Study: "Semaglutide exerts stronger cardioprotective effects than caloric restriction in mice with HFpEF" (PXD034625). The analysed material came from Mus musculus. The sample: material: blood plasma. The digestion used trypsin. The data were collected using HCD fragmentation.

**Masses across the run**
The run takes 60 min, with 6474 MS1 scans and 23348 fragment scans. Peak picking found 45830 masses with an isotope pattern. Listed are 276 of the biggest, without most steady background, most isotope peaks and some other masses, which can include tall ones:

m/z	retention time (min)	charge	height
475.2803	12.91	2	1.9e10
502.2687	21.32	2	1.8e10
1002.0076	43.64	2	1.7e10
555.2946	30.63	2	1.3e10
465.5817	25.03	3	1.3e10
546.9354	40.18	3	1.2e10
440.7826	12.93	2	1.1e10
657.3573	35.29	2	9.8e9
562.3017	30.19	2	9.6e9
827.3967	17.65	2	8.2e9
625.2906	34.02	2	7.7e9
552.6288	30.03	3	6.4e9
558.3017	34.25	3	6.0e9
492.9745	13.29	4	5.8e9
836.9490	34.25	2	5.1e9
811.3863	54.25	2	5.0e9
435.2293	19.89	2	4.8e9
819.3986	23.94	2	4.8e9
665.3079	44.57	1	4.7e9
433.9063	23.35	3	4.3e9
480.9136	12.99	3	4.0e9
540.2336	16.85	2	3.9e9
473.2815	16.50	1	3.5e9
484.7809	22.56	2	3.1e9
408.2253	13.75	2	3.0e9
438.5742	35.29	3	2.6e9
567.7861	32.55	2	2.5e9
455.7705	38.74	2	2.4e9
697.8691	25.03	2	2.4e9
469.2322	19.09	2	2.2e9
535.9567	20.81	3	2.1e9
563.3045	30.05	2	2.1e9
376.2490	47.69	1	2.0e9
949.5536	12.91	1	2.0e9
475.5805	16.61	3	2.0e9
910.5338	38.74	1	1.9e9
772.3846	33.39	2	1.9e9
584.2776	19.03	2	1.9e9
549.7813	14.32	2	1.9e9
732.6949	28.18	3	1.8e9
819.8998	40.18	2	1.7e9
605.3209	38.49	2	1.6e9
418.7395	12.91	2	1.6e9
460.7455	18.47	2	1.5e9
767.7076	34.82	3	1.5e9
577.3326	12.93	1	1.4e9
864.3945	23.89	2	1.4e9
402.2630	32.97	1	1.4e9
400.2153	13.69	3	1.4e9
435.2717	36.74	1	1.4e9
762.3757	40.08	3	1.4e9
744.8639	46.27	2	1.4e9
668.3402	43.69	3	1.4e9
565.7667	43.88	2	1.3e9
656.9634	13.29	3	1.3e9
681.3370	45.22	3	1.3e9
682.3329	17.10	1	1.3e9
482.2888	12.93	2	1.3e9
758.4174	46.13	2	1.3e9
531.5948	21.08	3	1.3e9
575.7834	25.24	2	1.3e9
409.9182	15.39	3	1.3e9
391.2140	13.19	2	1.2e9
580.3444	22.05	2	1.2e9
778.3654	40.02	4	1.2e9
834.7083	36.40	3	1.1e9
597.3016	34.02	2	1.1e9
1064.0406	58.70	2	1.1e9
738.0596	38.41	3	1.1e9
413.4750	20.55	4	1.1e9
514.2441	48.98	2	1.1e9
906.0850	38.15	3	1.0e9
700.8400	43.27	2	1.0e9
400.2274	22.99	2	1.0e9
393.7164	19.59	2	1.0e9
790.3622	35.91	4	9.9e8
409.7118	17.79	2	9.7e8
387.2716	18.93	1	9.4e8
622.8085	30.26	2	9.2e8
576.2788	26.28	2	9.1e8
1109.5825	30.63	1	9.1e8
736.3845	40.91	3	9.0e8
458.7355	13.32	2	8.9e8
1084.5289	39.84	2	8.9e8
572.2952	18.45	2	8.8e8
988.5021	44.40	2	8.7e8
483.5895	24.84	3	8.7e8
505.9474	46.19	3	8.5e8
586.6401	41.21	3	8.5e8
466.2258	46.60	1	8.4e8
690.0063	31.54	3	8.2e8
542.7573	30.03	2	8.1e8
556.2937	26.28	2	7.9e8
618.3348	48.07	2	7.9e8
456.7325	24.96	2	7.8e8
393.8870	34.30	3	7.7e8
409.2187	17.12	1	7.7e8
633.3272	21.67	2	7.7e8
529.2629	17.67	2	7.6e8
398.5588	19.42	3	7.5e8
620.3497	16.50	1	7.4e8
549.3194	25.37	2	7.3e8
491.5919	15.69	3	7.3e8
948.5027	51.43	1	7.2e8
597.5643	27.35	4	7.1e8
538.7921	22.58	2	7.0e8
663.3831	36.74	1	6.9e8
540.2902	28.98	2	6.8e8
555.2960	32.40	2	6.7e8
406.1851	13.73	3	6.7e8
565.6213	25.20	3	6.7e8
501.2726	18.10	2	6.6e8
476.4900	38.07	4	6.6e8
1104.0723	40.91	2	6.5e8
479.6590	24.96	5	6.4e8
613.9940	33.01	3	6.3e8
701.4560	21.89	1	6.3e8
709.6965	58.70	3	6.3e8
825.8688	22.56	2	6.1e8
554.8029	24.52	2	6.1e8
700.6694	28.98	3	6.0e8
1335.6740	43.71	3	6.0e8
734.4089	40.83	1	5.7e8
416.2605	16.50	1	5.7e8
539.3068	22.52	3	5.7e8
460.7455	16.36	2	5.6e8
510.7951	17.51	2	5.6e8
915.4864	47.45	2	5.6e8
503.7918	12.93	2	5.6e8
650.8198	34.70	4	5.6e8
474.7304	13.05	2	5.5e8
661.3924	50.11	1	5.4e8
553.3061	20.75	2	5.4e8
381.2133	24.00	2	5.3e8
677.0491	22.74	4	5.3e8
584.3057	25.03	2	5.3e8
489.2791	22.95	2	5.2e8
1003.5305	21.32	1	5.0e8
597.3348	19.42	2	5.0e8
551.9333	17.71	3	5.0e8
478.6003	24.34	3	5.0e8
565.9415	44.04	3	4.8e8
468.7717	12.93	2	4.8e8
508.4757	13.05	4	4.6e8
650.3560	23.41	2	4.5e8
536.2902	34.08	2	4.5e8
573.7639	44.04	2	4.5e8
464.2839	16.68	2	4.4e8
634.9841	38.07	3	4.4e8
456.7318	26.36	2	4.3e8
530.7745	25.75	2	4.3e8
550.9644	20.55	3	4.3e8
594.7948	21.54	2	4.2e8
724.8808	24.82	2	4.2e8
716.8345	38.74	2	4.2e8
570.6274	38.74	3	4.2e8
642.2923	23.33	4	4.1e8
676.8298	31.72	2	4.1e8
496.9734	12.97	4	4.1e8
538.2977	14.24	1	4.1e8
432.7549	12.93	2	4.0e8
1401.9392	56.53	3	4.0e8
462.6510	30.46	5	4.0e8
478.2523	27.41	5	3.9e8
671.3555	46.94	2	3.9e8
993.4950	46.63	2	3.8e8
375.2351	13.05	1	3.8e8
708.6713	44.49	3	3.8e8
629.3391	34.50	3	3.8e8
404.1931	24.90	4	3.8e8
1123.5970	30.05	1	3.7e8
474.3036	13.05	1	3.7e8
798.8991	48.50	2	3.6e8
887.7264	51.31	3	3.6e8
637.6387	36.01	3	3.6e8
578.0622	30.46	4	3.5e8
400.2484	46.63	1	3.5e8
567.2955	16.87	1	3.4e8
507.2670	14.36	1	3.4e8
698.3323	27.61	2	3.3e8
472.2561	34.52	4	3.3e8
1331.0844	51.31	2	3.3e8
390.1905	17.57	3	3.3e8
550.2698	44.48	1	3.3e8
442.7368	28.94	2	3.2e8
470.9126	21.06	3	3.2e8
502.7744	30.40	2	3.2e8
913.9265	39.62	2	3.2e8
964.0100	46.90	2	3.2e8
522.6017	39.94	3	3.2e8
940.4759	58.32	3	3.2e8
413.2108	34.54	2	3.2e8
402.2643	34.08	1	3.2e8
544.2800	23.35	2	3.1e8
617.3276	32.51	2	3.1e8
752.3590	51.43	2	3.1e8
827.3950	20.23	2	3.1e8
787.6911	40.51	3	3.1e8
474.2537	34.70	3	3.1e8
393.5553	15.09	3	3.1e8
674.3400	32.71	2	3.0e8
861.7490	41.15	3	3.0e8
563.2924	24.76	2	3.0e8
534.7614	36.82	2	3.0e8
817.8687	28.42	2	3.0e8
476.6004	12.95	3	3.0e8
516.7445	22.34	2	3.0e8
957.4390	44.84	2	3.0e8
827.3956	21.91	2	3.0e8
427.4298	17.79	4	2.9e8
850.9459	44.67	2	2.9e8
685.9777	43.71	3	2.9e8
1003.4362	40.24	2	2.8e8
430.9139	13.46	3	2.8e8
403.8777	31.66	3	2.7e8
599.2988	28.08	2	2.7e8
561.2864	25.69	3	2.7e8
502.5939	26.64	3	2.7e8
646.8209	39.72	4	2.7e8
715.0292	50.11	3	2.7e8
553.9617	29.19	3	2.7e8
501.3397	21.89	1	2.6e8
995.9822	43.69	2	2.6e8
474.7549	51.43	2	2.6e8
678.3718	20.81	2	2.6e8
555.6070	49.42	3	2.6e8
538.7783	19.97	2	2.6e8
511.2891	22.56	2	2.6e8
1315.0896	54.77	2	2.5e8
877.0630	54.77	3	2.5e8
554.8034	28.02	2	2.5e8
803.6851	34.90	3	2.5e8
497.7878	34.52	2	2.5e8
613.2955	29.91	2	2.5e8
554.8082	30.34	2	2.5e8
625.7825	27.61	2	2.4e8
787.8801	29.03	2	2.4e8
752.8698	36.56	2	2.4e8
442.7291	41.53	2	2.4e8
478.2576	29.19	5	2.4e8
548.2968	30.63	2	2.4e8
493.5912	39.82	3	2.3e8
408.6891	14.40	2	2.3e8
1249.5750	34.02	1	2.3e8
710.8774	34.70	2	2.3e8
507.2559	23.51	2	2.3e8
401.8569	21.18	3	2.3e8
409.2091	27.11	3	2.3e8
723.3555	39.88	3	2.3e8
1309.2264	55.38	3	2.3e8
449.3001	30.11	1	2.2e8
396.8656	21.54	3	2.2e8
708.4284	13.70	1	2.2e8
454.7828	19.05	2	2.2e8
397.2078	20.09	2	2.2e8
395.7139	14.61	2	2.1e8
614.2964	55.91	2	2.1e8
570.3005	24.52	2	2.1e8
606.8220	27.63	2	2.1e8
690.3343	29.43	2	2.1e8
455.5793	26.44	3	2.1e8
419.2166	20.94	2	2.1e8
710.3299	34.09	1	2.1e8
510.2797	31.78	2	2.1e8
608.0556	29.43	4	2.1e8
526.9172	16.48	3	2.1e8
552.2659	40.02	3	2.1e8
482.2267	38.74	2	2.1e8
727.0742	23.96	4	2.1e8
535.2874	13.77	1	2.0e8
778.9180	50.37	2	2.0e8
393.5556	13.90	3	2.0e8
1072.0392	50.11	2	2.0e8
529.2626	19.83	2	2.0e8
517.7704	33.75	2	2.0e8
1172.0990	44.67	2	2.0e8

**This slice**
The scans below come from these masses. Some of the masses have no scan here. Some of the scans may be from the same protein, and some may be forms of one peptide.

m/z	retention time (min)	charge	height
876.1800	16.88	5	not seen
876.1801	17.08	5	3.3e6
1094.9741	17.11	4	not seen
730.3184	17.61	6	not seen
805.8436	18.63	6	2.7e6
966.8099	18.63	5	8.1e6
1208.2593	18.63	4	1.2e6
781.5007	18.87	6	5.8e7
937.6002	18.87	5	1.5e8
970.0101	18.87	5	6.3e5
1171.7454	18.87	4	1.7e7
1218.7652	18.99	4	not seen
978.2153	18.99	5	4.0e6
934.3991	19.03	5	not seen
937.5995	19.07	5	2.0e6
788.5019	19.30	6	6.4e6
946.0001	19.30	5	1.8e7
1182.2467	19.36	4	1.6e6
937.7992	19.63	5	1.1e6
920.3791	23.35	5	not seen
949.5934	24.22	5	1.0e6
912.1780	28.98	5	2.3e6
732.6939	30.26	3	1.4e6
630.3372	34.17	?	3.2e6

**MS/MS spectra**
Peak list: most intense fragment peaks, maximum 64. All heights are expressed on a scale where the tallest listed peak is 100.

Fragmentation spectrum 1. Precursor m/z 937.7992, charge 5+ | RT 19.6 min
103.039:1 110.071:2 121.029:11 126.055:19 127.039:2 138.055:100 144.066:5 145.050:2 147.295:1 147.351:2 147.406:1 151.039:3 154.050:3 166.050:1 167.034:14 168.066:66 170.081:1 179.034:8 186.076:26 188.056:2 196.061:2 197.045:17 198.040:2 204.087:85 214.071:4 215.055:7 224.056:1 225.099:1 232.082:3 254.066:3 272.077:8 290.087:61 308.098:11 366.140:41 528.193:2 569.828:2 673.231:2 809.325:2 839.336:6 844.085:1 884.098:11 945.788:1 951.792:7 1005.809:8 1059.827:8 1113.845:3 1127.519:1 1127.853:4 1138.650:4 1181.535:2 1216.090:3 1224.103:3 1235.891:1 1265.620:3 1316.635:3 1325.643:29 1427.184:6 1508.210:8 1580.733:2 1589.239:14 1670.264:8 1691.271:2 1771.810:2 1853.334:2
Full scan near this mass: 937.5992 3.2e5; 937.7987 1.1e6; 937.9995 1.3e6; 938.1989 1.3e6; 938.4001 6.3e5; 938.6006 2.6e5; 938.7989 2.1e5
Peaks accounted for: -
Call: unknown

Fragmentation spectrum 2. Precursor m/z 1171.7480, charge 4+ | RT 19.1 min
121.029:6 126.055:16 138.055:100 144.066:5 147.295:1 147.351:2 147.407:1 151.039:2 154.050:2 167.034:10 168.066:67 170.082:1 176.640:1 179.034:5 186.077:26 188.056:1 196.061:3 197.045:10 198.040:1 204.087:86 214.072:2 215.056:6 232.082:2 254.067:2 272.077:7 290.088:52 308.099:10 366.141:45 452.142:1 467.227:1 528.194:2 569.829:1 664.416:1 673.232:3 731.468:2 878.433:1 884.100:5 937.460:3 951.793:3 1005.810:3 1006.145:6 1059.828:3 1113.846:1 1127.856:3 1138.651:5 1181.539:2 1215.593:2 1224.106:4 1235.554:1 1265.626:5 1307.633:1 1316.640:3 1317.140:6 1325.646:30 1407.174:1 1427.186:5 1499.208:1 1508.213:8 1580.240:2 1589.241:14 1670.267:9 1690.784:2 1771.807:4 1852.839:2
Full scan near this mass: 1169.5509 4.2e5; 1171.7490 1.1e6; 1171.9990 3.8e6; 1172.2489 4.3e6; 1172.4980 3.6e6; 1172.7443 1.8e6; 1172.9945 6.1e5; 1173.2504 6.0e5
Peaks accounted for: -
Call: no confident match

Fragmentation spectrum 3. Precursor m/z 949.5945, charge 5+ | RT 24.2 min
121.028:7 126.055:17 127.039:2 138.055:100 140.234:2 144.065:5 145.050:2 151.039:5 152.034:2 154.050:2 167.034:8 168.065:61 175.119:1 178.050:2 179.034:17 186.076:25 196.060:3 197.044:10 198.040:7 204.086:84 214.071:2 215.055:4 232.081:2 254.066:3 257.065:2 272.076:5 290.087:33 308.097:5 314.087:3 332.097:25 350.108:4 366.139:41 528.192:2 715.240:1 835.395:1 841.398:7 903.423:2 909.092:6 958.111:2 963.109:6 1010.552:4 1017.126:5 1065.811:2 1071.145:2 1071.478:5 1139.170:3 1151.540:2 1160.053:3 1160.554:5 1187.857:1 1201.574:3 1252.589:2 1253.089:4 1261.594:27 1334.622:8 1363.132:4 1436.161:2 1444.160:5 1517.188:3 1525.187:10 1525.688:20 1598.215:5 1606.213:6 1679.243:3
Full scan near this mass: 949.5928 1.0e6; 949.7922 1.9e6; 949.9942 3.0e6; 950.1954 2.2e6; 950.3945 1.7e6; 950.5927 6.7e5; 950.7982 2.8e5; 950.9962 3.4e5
Peaks accounted for: -
Call: unassigned

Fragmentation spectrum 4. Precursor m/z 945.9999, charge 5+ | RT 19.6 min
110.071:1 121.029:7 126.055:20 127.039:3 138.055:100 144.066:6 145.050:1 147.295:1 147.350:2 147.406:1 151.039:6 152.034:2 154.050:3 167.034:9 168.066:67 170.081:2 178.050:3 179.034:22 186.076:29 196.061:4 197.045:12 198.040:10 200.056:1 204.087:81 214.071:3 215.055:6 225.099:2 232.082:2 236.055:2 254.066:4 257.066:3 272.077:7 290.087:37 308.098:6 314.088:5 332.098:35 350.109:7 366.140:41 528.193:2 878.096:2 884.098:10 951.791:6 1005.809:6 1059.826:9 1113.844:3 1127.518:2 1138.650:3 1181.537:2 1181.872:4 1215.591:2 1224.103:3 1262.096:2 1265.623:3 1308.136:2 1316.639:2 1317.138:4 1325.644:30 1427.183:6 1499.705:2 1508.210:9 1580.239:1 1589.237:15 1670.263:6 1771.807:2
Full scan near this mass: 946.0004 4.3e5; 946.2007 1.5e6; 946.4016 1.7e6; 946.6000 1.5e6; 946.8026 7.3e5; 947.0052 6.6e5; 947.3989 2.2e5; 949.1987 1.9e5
Peaks accounted for: -
Call: unknown

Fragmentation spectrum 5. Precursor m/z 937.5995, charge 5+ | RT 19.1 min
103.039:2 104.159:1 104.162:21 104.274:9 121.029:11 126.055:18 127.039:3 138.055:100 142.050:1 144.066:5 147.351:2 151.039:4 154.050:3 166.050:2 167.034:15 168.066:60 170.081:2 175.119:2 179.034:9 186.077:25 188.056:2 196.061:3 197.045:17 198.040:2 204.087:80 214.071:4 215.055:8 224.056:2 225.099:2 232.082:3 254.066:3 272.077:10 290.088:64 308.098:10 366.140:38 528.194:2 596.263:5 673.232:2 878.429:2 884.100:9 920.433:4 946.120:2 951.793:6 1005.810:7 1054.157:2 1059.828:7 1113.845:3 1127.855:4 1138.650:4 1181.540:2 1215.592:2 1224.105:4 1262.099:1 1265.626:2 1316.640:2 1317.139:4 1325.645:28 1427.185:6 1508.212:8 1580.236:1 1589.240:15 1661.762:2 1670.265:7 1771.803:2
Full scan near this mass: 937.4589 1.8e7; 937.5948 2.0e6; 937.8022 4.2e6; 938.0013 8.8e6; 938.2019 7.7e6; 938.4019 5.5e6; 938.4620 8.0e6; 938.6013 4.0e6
Peaks accounted for: -
Call: unknown

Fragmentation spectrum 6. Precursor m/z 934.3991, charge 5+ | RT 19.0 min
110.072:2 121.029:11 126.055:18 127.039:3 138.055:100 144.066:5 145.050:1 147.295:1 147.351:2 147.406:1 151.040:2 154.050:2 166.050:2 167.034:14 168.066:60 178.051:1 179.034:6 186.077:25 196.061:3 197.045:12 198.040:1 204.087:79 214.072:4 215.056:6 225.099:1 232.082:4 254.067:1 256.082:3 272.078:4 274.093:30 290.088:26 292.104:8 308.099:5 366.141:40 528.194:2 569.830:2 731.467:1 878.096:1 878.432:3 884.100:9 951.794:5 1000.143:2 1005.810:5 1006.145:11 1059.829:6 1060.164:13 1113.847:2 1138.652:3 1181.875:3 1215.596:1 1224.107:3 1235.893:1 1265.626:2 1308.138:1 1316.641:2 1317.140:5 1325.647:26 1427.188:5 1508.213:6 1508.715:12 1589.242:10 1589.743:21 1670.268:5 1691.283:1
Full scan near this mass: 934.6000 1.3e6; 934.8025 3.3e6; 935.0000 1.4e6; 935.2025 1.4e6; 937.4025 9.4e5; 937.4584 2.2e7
Peaks accounted for: -
Call: no confident match

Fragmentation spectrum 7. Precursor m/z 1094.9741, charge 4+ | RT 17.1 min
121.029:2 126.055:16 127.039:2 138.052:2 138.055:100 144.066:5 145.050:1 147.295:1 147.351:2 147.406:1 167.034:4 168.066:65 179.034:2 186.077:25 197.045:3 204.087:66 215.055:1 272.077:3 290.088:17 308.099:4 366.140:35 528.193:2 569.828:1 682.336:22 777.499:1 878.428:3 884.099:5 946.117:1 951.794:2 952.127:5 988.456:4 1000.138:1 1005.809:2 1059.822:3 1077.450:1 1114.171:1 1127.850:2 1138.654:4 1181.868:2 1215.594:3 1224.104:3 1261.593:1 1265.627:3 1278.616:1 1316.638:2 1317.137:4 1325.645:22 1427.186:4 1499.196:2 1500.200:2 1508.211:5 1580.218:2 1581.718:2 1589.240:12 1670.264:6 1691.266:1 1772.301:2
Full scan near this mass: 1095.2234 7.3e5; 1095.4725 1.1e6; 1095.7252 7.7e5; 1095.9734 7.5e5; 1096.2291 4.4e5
Peaks accounted for: -
Call: unknown

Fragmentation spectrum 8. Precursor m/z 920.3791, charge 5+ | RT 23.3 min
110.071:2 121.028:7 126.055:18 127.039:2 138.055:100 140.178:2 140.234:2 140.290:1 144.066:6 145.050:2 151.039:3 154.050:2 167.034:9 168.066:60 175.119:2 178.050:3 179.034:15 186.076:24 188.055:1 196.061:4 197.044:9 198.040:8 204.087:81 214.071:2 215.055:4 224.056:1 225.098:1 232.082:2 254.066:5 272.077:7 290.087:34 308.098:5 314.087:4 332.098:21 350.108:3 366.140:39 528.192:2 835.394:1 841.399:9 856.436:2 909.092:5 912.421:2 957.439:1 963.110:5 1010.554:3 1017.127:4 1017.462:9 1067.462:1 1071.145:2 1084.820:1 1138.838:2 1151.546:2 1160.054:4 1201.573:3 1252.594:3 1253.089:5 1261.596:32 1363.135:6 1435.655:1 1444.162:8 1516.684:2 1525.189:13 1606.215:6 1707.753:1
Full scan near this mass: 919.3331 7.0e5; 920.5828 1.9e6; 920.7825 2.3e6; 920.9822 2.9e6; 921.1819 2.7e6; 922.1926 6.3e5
Peaks accounted for: -
Call: unidentified

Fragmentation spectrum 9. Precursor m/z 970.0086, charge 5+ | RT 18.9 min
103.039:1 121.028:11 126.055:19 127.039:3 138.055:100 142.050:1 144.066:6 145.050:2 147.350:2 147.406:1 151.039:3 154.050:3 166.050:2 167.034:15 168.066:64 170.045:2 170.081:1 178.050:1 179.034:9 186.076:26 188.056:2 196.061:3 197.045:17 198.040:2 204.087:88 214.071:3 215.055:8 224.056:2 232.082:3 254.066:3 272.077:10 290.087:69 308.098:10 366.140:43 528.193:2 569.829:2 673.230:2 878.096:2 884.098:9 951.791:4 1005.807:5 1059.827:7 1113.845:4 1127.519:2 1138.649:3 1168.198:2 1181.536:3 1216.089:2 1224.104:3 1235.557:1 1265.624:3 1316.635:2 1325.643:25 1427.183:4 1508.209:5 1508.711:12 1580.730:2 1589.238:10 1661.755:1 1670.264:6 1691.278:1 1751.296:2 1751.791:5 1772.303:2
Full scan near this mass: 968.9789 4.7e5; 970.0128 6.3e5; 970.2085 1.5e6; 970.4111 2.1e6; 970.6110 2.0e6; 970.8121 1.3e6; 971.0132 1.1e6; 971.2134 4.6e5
Peaks accounted for: -
Call: unassigned

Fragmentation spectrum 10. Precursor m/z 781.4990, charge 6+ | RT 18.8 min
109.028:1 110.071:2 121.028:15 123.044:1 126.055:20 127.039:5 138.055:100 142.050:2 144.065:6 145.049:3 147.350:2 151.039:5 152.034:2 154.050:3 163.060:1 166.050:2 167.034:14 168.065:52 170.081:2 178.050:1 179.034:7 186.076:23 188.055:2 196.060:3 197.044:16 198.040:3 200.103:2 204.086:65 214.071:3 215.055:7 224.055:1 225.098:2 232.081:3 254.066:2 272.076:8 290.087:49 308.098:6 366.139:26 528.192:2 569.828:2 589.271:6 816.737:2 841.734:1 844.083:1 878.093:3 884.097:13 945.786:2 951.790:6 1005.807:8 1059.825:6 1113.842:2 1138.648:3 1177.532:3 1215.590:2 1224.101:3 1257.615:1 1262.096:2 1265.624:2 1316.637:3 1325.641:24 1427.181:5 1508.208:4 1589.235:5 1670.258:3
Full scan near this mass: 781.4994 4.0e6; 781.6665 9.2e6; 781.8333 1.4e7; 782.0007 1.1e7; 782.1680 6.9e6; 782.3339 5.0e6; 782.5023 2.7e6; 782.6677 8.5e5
Peaks accounted for: -
Call: unknown

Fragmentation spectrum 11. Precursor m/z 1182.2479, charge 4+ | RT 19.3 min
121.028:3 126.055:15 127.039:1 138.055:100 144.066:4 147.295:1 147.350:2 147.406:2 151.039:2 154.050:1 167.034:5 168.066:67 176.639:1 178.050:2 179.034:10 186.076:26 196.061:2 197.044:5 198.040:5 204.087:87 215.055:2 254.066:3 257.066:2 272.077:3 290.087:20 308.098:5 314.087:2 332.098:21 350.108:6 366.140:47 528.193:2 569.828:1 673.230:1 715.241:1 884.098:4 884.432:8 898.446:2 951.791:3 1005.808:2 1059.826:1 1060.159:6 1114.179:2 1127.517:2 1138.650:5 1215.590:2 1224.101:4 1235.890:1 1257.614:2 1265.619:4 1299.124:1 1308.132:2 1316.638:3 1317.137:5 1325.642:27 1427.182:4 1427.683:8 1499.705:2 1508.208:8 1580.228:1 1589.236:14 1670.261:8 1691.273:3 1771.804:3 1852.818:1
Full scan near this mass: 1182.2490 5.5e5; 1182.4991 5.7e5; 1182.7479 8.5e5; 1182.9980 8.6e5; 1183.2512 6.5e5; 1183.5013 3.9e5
Peaks accounted for: -
Call: unknown

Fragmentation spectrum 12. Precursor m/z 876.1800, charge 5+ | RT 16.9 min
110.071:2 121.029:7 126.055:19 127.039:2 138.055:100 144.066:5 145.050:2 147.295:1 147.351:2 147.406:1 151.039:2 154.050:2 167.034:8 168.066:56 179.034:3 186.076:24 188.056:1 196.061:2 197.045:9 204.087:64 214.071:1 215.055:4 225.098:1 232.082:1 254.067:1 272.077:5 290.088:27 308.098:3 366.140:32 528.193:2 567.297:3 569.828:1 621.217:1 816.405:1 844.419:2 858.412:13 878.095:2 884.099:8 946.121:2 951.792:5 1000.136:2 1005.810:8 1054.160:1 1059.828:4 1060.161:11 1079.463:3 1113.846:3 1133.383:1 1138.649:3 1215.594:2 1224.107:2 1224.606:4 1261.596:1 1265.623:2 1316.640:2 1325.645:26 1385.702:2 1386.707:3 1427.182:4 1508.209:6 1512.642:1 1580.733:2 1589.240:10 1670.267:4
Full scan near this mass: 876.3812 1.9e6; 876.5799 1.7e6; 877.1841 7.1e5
Peaks accounted for: -
Call: not identified

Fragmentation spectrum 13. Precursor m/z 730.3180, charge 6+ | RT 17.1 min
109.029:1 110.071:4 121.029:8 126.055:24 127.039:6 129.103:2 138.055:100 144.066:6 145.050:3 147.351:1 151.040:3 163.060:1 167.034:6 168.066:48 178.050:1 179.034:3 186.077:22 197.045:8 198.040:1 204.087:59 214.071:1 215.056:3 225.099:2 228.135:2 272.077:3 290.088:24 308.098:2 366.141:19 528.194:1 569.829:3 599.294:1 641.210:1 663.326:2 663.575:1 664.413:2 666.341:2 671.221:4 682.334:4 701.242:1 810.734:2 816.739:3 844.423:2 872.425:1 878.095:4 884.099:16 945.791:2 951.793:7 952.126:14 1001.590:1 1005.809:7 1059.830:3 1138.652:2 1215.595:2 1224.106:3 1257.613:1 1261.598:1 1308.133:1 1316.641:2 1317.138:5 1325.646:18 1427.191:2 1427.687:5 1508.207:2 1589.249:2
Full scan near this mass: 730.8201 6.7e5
Peaks accounted for: 664.413 y5; 1001.590 y8 +SHL; 1138.652 y9 +H; 569.829 y9 2+; 225.099 b2 +HS; 129.103 y1-H2O; 138.055 ox HexNAc fragment; 144.066 ox HexNAc fragment; 168.066 ox HexNAc-2H2O; 186.077 ox HexNAc-H2O; 204.087 ox HexNAc; 290.088 ox NeuGc-H2O; 308.098 ox NeuGc; 366.141 ox HexHexNAc; 528.194 ox Hex2HexNAc; 663.326 Y1 4+; 884.099 Y1 3+; 951.793 Y2 3+; 1005.809 Y3 3+; 1059.830 Y4 3+; 1224.106 Y0 2+; 1325.646 Y1 2+; 1427.191 Y2 2+; 1508.207 Y3 2+; 1589.249 Y4 2+; 110.071 H immonium; 663.575 Y1 4+ iso1; 952.126 Y2 3+ iso1; 1427.687 Y2 2+ iso1
Call: HSIEHFNN[Glycan:HexNAc4Hex5NeuGc1]NTDHSHLFTLRK
Match probability: 90%
Competing matches: none close

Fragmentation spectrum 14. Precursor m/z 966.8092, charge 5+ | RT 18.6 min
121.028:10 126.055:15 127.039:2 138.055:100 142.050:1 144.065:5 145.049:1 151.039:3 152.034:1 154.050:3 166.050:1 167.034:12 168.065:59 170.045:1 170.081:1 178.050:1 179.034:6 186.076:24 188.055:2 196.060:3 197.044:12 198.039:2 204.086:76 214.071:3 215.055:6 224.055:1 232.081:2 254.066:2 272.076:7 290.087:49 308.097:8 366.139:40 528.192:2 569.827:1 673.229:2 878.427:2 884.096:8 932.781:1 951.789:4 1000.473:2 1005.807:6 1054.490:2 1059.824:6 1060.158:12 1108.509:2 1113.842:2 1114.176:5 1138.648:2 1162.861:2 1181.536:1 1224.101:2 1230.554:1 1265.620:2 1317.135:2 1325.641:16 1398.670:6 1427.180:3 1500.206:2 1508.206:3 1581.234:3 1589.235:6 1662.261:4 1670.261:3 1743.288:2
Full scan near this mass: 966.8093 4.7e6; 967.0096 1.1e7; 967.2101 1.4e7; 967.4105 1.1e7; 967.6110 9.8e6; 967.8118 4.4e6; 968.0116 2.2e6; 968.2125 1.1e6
Peaks accounted for: -
Call: unknown

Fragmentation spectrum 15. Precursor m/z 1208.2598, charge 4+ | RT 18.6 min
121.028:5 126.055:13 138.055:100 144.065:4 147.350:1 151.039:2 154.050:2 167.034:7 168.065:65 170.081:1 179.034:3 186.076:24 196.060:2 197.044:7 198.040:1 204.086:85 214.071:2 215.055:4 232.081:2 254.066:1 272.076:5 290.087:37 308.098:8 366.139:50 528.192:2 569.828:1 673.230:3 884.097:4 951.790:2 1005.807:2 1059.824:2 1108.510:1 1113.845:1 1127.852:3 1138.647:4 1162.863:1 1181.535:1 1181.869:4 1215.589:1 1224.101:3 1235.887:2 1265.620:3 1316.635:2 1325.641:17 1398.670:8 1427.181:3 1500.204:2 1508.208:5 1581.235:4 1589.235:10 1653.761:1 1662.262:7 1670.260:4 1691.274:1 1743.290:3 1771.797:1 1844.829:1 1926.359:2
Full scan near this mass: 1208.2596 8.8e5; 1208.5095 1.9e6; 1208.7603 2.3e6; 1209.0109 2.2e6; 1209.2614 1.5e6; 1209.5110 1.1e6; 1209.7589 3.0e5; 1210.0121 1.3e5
Peaks accounted for: -
Call: no reliable match

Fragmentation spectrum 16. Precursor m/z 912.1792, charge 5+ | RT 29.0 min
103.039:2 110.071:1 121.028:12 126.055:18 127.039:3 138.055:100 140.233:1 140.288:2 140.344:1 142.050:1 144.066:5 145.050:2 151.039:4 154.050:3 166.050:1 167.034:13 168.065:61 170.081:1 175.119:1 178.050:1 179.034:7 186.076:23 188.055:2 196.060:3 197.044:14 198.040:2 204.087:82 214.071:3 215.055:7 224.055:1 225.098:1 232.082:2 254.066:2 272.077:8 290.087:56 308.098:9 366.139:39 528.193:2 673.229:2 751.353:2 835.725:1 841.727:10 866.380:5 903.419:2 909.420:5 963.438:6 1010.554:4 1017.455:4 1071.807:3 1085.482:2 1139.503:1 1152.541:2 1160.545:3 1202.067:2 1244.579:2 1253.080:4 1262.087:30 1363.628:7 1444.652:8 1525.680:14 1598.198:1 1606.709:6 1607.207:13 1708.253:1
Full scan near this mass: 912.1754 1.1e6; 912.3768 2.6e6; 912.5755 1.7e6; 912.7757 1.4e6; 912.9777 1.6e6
Peaks accounted for: -
Call: unassigned

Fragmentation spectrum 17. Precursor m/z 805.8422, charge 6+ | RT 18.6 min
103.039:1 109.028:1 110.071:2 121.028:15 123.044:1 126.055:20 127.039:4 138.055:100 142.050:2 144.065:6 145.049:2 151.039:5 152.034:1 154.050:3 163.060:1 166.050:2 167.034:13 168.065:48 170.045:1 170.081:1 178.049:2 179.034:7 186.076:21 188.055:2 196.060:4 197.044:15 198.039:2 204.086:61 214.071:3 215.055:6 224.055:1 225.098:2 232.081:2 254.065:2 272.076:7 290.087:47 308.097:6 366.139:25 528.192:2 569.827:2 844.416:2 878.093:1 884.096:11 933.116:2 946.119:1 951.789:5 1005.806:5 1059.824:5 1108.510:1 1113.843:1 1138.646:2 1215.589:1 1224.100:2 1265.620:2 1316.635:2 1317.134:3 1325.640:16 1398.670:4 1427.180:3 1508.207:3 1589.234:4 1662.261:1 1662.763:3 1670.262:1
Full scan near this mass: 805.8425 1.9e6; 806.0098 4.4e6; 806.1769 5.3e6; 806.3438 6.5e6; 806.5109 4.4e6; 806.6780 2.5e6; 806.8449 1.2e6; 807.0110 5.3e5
Peaks accounted for: -
Call: no confident match

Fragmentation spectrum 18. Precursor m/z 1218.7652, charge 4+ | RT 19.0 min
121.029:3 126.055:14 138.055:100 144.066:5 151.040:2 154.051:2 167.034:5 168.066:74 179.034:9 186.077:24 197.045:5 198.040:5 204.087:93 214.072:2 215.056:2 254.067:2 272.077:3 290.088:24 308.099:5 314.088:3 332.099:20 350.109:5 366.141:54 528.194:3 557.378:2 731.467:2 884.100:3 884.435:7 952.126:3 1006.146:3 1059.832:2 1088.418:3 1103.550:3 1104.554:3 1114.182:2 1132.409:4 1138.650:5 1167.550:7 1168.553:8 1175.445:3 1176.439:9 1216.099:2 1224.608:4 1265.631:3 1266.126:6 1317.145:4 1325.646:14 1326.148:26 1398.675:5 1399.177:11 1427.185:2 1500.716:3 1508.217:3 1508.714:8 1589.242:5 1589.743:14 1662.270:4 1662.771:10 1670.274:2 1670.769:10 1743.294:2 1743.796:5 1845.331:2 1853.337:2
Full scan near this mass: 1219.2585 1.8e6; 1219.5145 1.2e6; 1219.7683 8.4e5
Peaks accounted for: -
Call: no confident match

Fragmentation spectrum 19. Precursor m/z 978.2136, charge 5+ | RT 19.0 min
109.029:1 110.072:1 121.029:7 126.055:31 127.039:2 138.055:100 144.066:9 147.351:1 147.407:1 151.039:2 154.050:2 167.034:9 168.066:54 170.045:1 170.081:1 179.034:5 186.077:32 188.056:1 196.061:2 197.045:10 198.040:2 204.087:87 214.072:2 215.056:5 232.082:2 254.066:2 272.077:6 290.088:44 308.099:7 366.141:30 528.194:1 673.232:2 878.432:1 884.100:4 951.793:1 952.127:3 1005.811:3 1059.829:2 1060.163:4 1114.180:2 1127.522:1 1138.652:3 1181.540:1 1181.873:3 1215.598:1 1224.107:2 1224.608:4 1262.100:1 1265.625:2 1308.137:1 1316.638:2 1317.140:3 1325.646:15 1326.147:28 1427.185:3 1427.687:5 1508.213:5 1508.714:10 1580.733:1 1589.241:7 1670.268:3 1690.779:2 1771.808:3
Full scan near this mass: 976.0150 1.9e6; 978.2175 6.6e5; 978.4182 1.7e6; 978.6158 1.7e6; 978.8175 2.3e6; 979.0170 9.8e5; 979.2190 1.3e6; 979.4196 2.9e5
Peaks accounted for: -
Call: not identified

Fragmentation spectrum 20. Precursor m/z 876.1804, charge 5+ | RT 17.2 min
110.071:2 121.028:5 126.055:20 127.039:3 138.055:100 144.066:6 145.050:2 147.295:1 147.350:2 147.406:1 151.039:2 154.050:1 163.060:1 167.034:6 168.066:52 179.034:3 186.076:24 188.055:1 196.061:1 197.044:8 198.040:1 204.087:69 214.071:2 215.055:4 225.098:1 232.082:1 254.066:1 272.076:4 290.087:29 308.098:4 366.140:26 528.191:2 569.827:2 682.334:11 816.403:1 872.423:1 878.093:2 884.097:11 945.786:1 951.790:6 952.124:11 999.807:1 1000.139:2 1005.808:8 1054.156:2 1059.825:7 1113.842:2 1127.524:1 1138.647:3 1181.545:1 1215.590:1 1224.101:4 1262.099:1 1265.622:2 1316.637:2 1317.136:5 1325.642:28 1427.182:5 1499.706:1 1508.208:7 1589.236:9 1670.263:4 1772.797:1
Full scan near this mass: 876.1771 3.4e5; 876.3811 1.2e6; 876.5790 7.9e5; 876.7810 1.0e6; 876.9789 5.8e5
Peaks accounted for: -
Call: unassigned

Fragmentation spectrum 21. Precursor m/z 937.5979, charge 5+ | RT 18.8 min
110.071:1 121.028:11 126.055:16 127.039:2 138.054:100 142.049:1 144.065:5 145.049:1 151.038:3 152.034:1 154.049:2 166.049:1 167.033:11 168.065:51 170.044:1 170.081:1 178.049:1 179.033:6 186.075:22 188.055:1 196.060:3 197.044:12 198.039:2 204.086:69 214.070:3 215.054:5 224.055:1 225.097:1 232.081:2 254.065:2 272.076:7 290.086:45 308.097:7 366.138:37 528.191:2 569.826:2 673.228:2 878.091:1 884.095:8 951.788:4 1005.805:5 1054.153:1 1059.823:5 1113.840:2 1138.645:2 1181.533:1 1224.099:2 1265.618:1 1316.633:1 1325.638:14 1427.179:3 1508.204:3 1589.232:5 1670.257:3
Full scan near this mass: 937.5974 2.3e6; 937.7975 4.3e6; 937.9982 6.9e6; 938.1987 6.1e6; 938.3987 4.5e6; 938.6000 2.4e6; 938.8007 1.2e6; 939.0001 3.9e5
Peaks accounted for: -
Call: none found

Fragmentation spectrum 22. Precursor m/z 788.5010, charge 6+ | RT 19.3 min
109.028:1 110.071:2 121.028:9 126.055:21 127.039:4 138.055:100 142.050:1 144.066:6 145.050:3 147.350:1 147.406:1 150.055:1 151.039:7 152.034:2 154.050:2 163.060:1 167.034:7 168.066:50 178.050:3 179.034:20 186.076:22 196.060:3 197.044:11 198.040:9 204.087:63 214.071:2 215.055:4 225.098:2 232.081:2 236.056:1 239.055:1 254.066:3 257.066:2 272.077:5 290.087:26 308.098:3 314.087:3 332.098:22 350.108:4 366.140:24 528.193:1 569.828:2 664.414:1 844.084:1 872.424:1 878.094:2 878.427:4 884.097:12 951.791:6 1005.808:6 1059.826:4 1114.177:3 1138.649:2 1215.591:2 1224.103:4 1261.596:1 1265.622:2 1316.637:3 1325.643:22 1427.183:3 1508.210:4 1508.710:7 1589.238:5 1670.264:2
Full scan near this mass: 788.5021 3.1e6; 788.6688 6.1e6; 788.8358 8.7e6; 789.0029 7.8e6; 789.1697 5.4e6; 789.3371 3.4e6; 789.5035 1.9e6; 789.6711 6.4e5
Peaks accounted for: -
Call: no confident match

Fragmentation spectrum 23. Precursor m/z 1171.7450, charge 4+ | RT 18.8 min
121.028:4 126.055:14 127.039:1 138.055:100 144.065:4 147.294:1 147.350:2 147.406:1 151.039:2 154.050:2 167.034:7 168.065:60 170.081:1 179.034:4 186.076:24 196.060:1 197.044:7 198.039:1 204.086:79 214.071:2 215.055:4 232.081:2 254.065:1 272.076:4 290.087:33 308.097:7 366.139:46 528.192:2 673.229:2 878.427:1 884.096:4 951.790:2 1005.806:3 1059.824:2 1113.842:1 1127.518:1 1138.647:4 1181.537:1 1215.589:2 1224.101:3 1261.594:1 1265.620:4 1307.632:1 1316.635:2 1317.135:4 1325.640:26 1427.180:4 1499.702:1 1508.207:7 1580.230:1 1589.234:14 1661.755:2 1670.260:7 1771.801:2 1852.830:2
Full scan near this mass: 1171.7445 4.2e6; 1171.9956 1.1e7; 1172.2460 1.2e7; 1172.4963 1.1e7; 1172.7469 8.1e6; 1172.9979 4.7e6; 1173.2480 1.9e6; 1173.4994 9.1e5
Peaks accounted for: -
Call: no peptide assigned

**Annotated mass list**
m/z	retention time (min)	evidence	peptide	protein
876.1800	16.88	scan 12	no label	-
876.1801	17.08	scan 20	no label	-
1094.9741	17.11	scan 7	no label	-
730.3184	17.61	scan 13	HSIEHFNN[Glycan:HexNAc4Hex5NeuGc1]NTDHSHLFTLRK	Kng1
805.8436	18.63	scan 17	no label	-
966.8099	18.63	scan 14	no label	-
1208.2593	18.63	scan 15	no label	-
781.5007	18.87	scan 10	no label	-
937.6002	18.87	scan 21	no label	-
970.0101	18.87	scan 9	no label	-
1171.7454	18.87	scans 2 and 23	no label	-
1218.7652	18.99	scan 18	no label	-
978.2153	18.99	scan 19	no label	-
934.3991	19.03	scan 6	no label	-
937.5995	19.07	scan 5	no label	-
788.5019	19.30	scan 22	no label	-
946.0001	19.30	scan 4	no label	-
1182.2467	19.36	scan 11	no label	-
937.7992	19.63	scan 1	no label	-
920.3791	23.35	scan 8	no label	-
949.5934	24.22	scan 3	no label	-
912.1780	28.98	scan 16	no label	-
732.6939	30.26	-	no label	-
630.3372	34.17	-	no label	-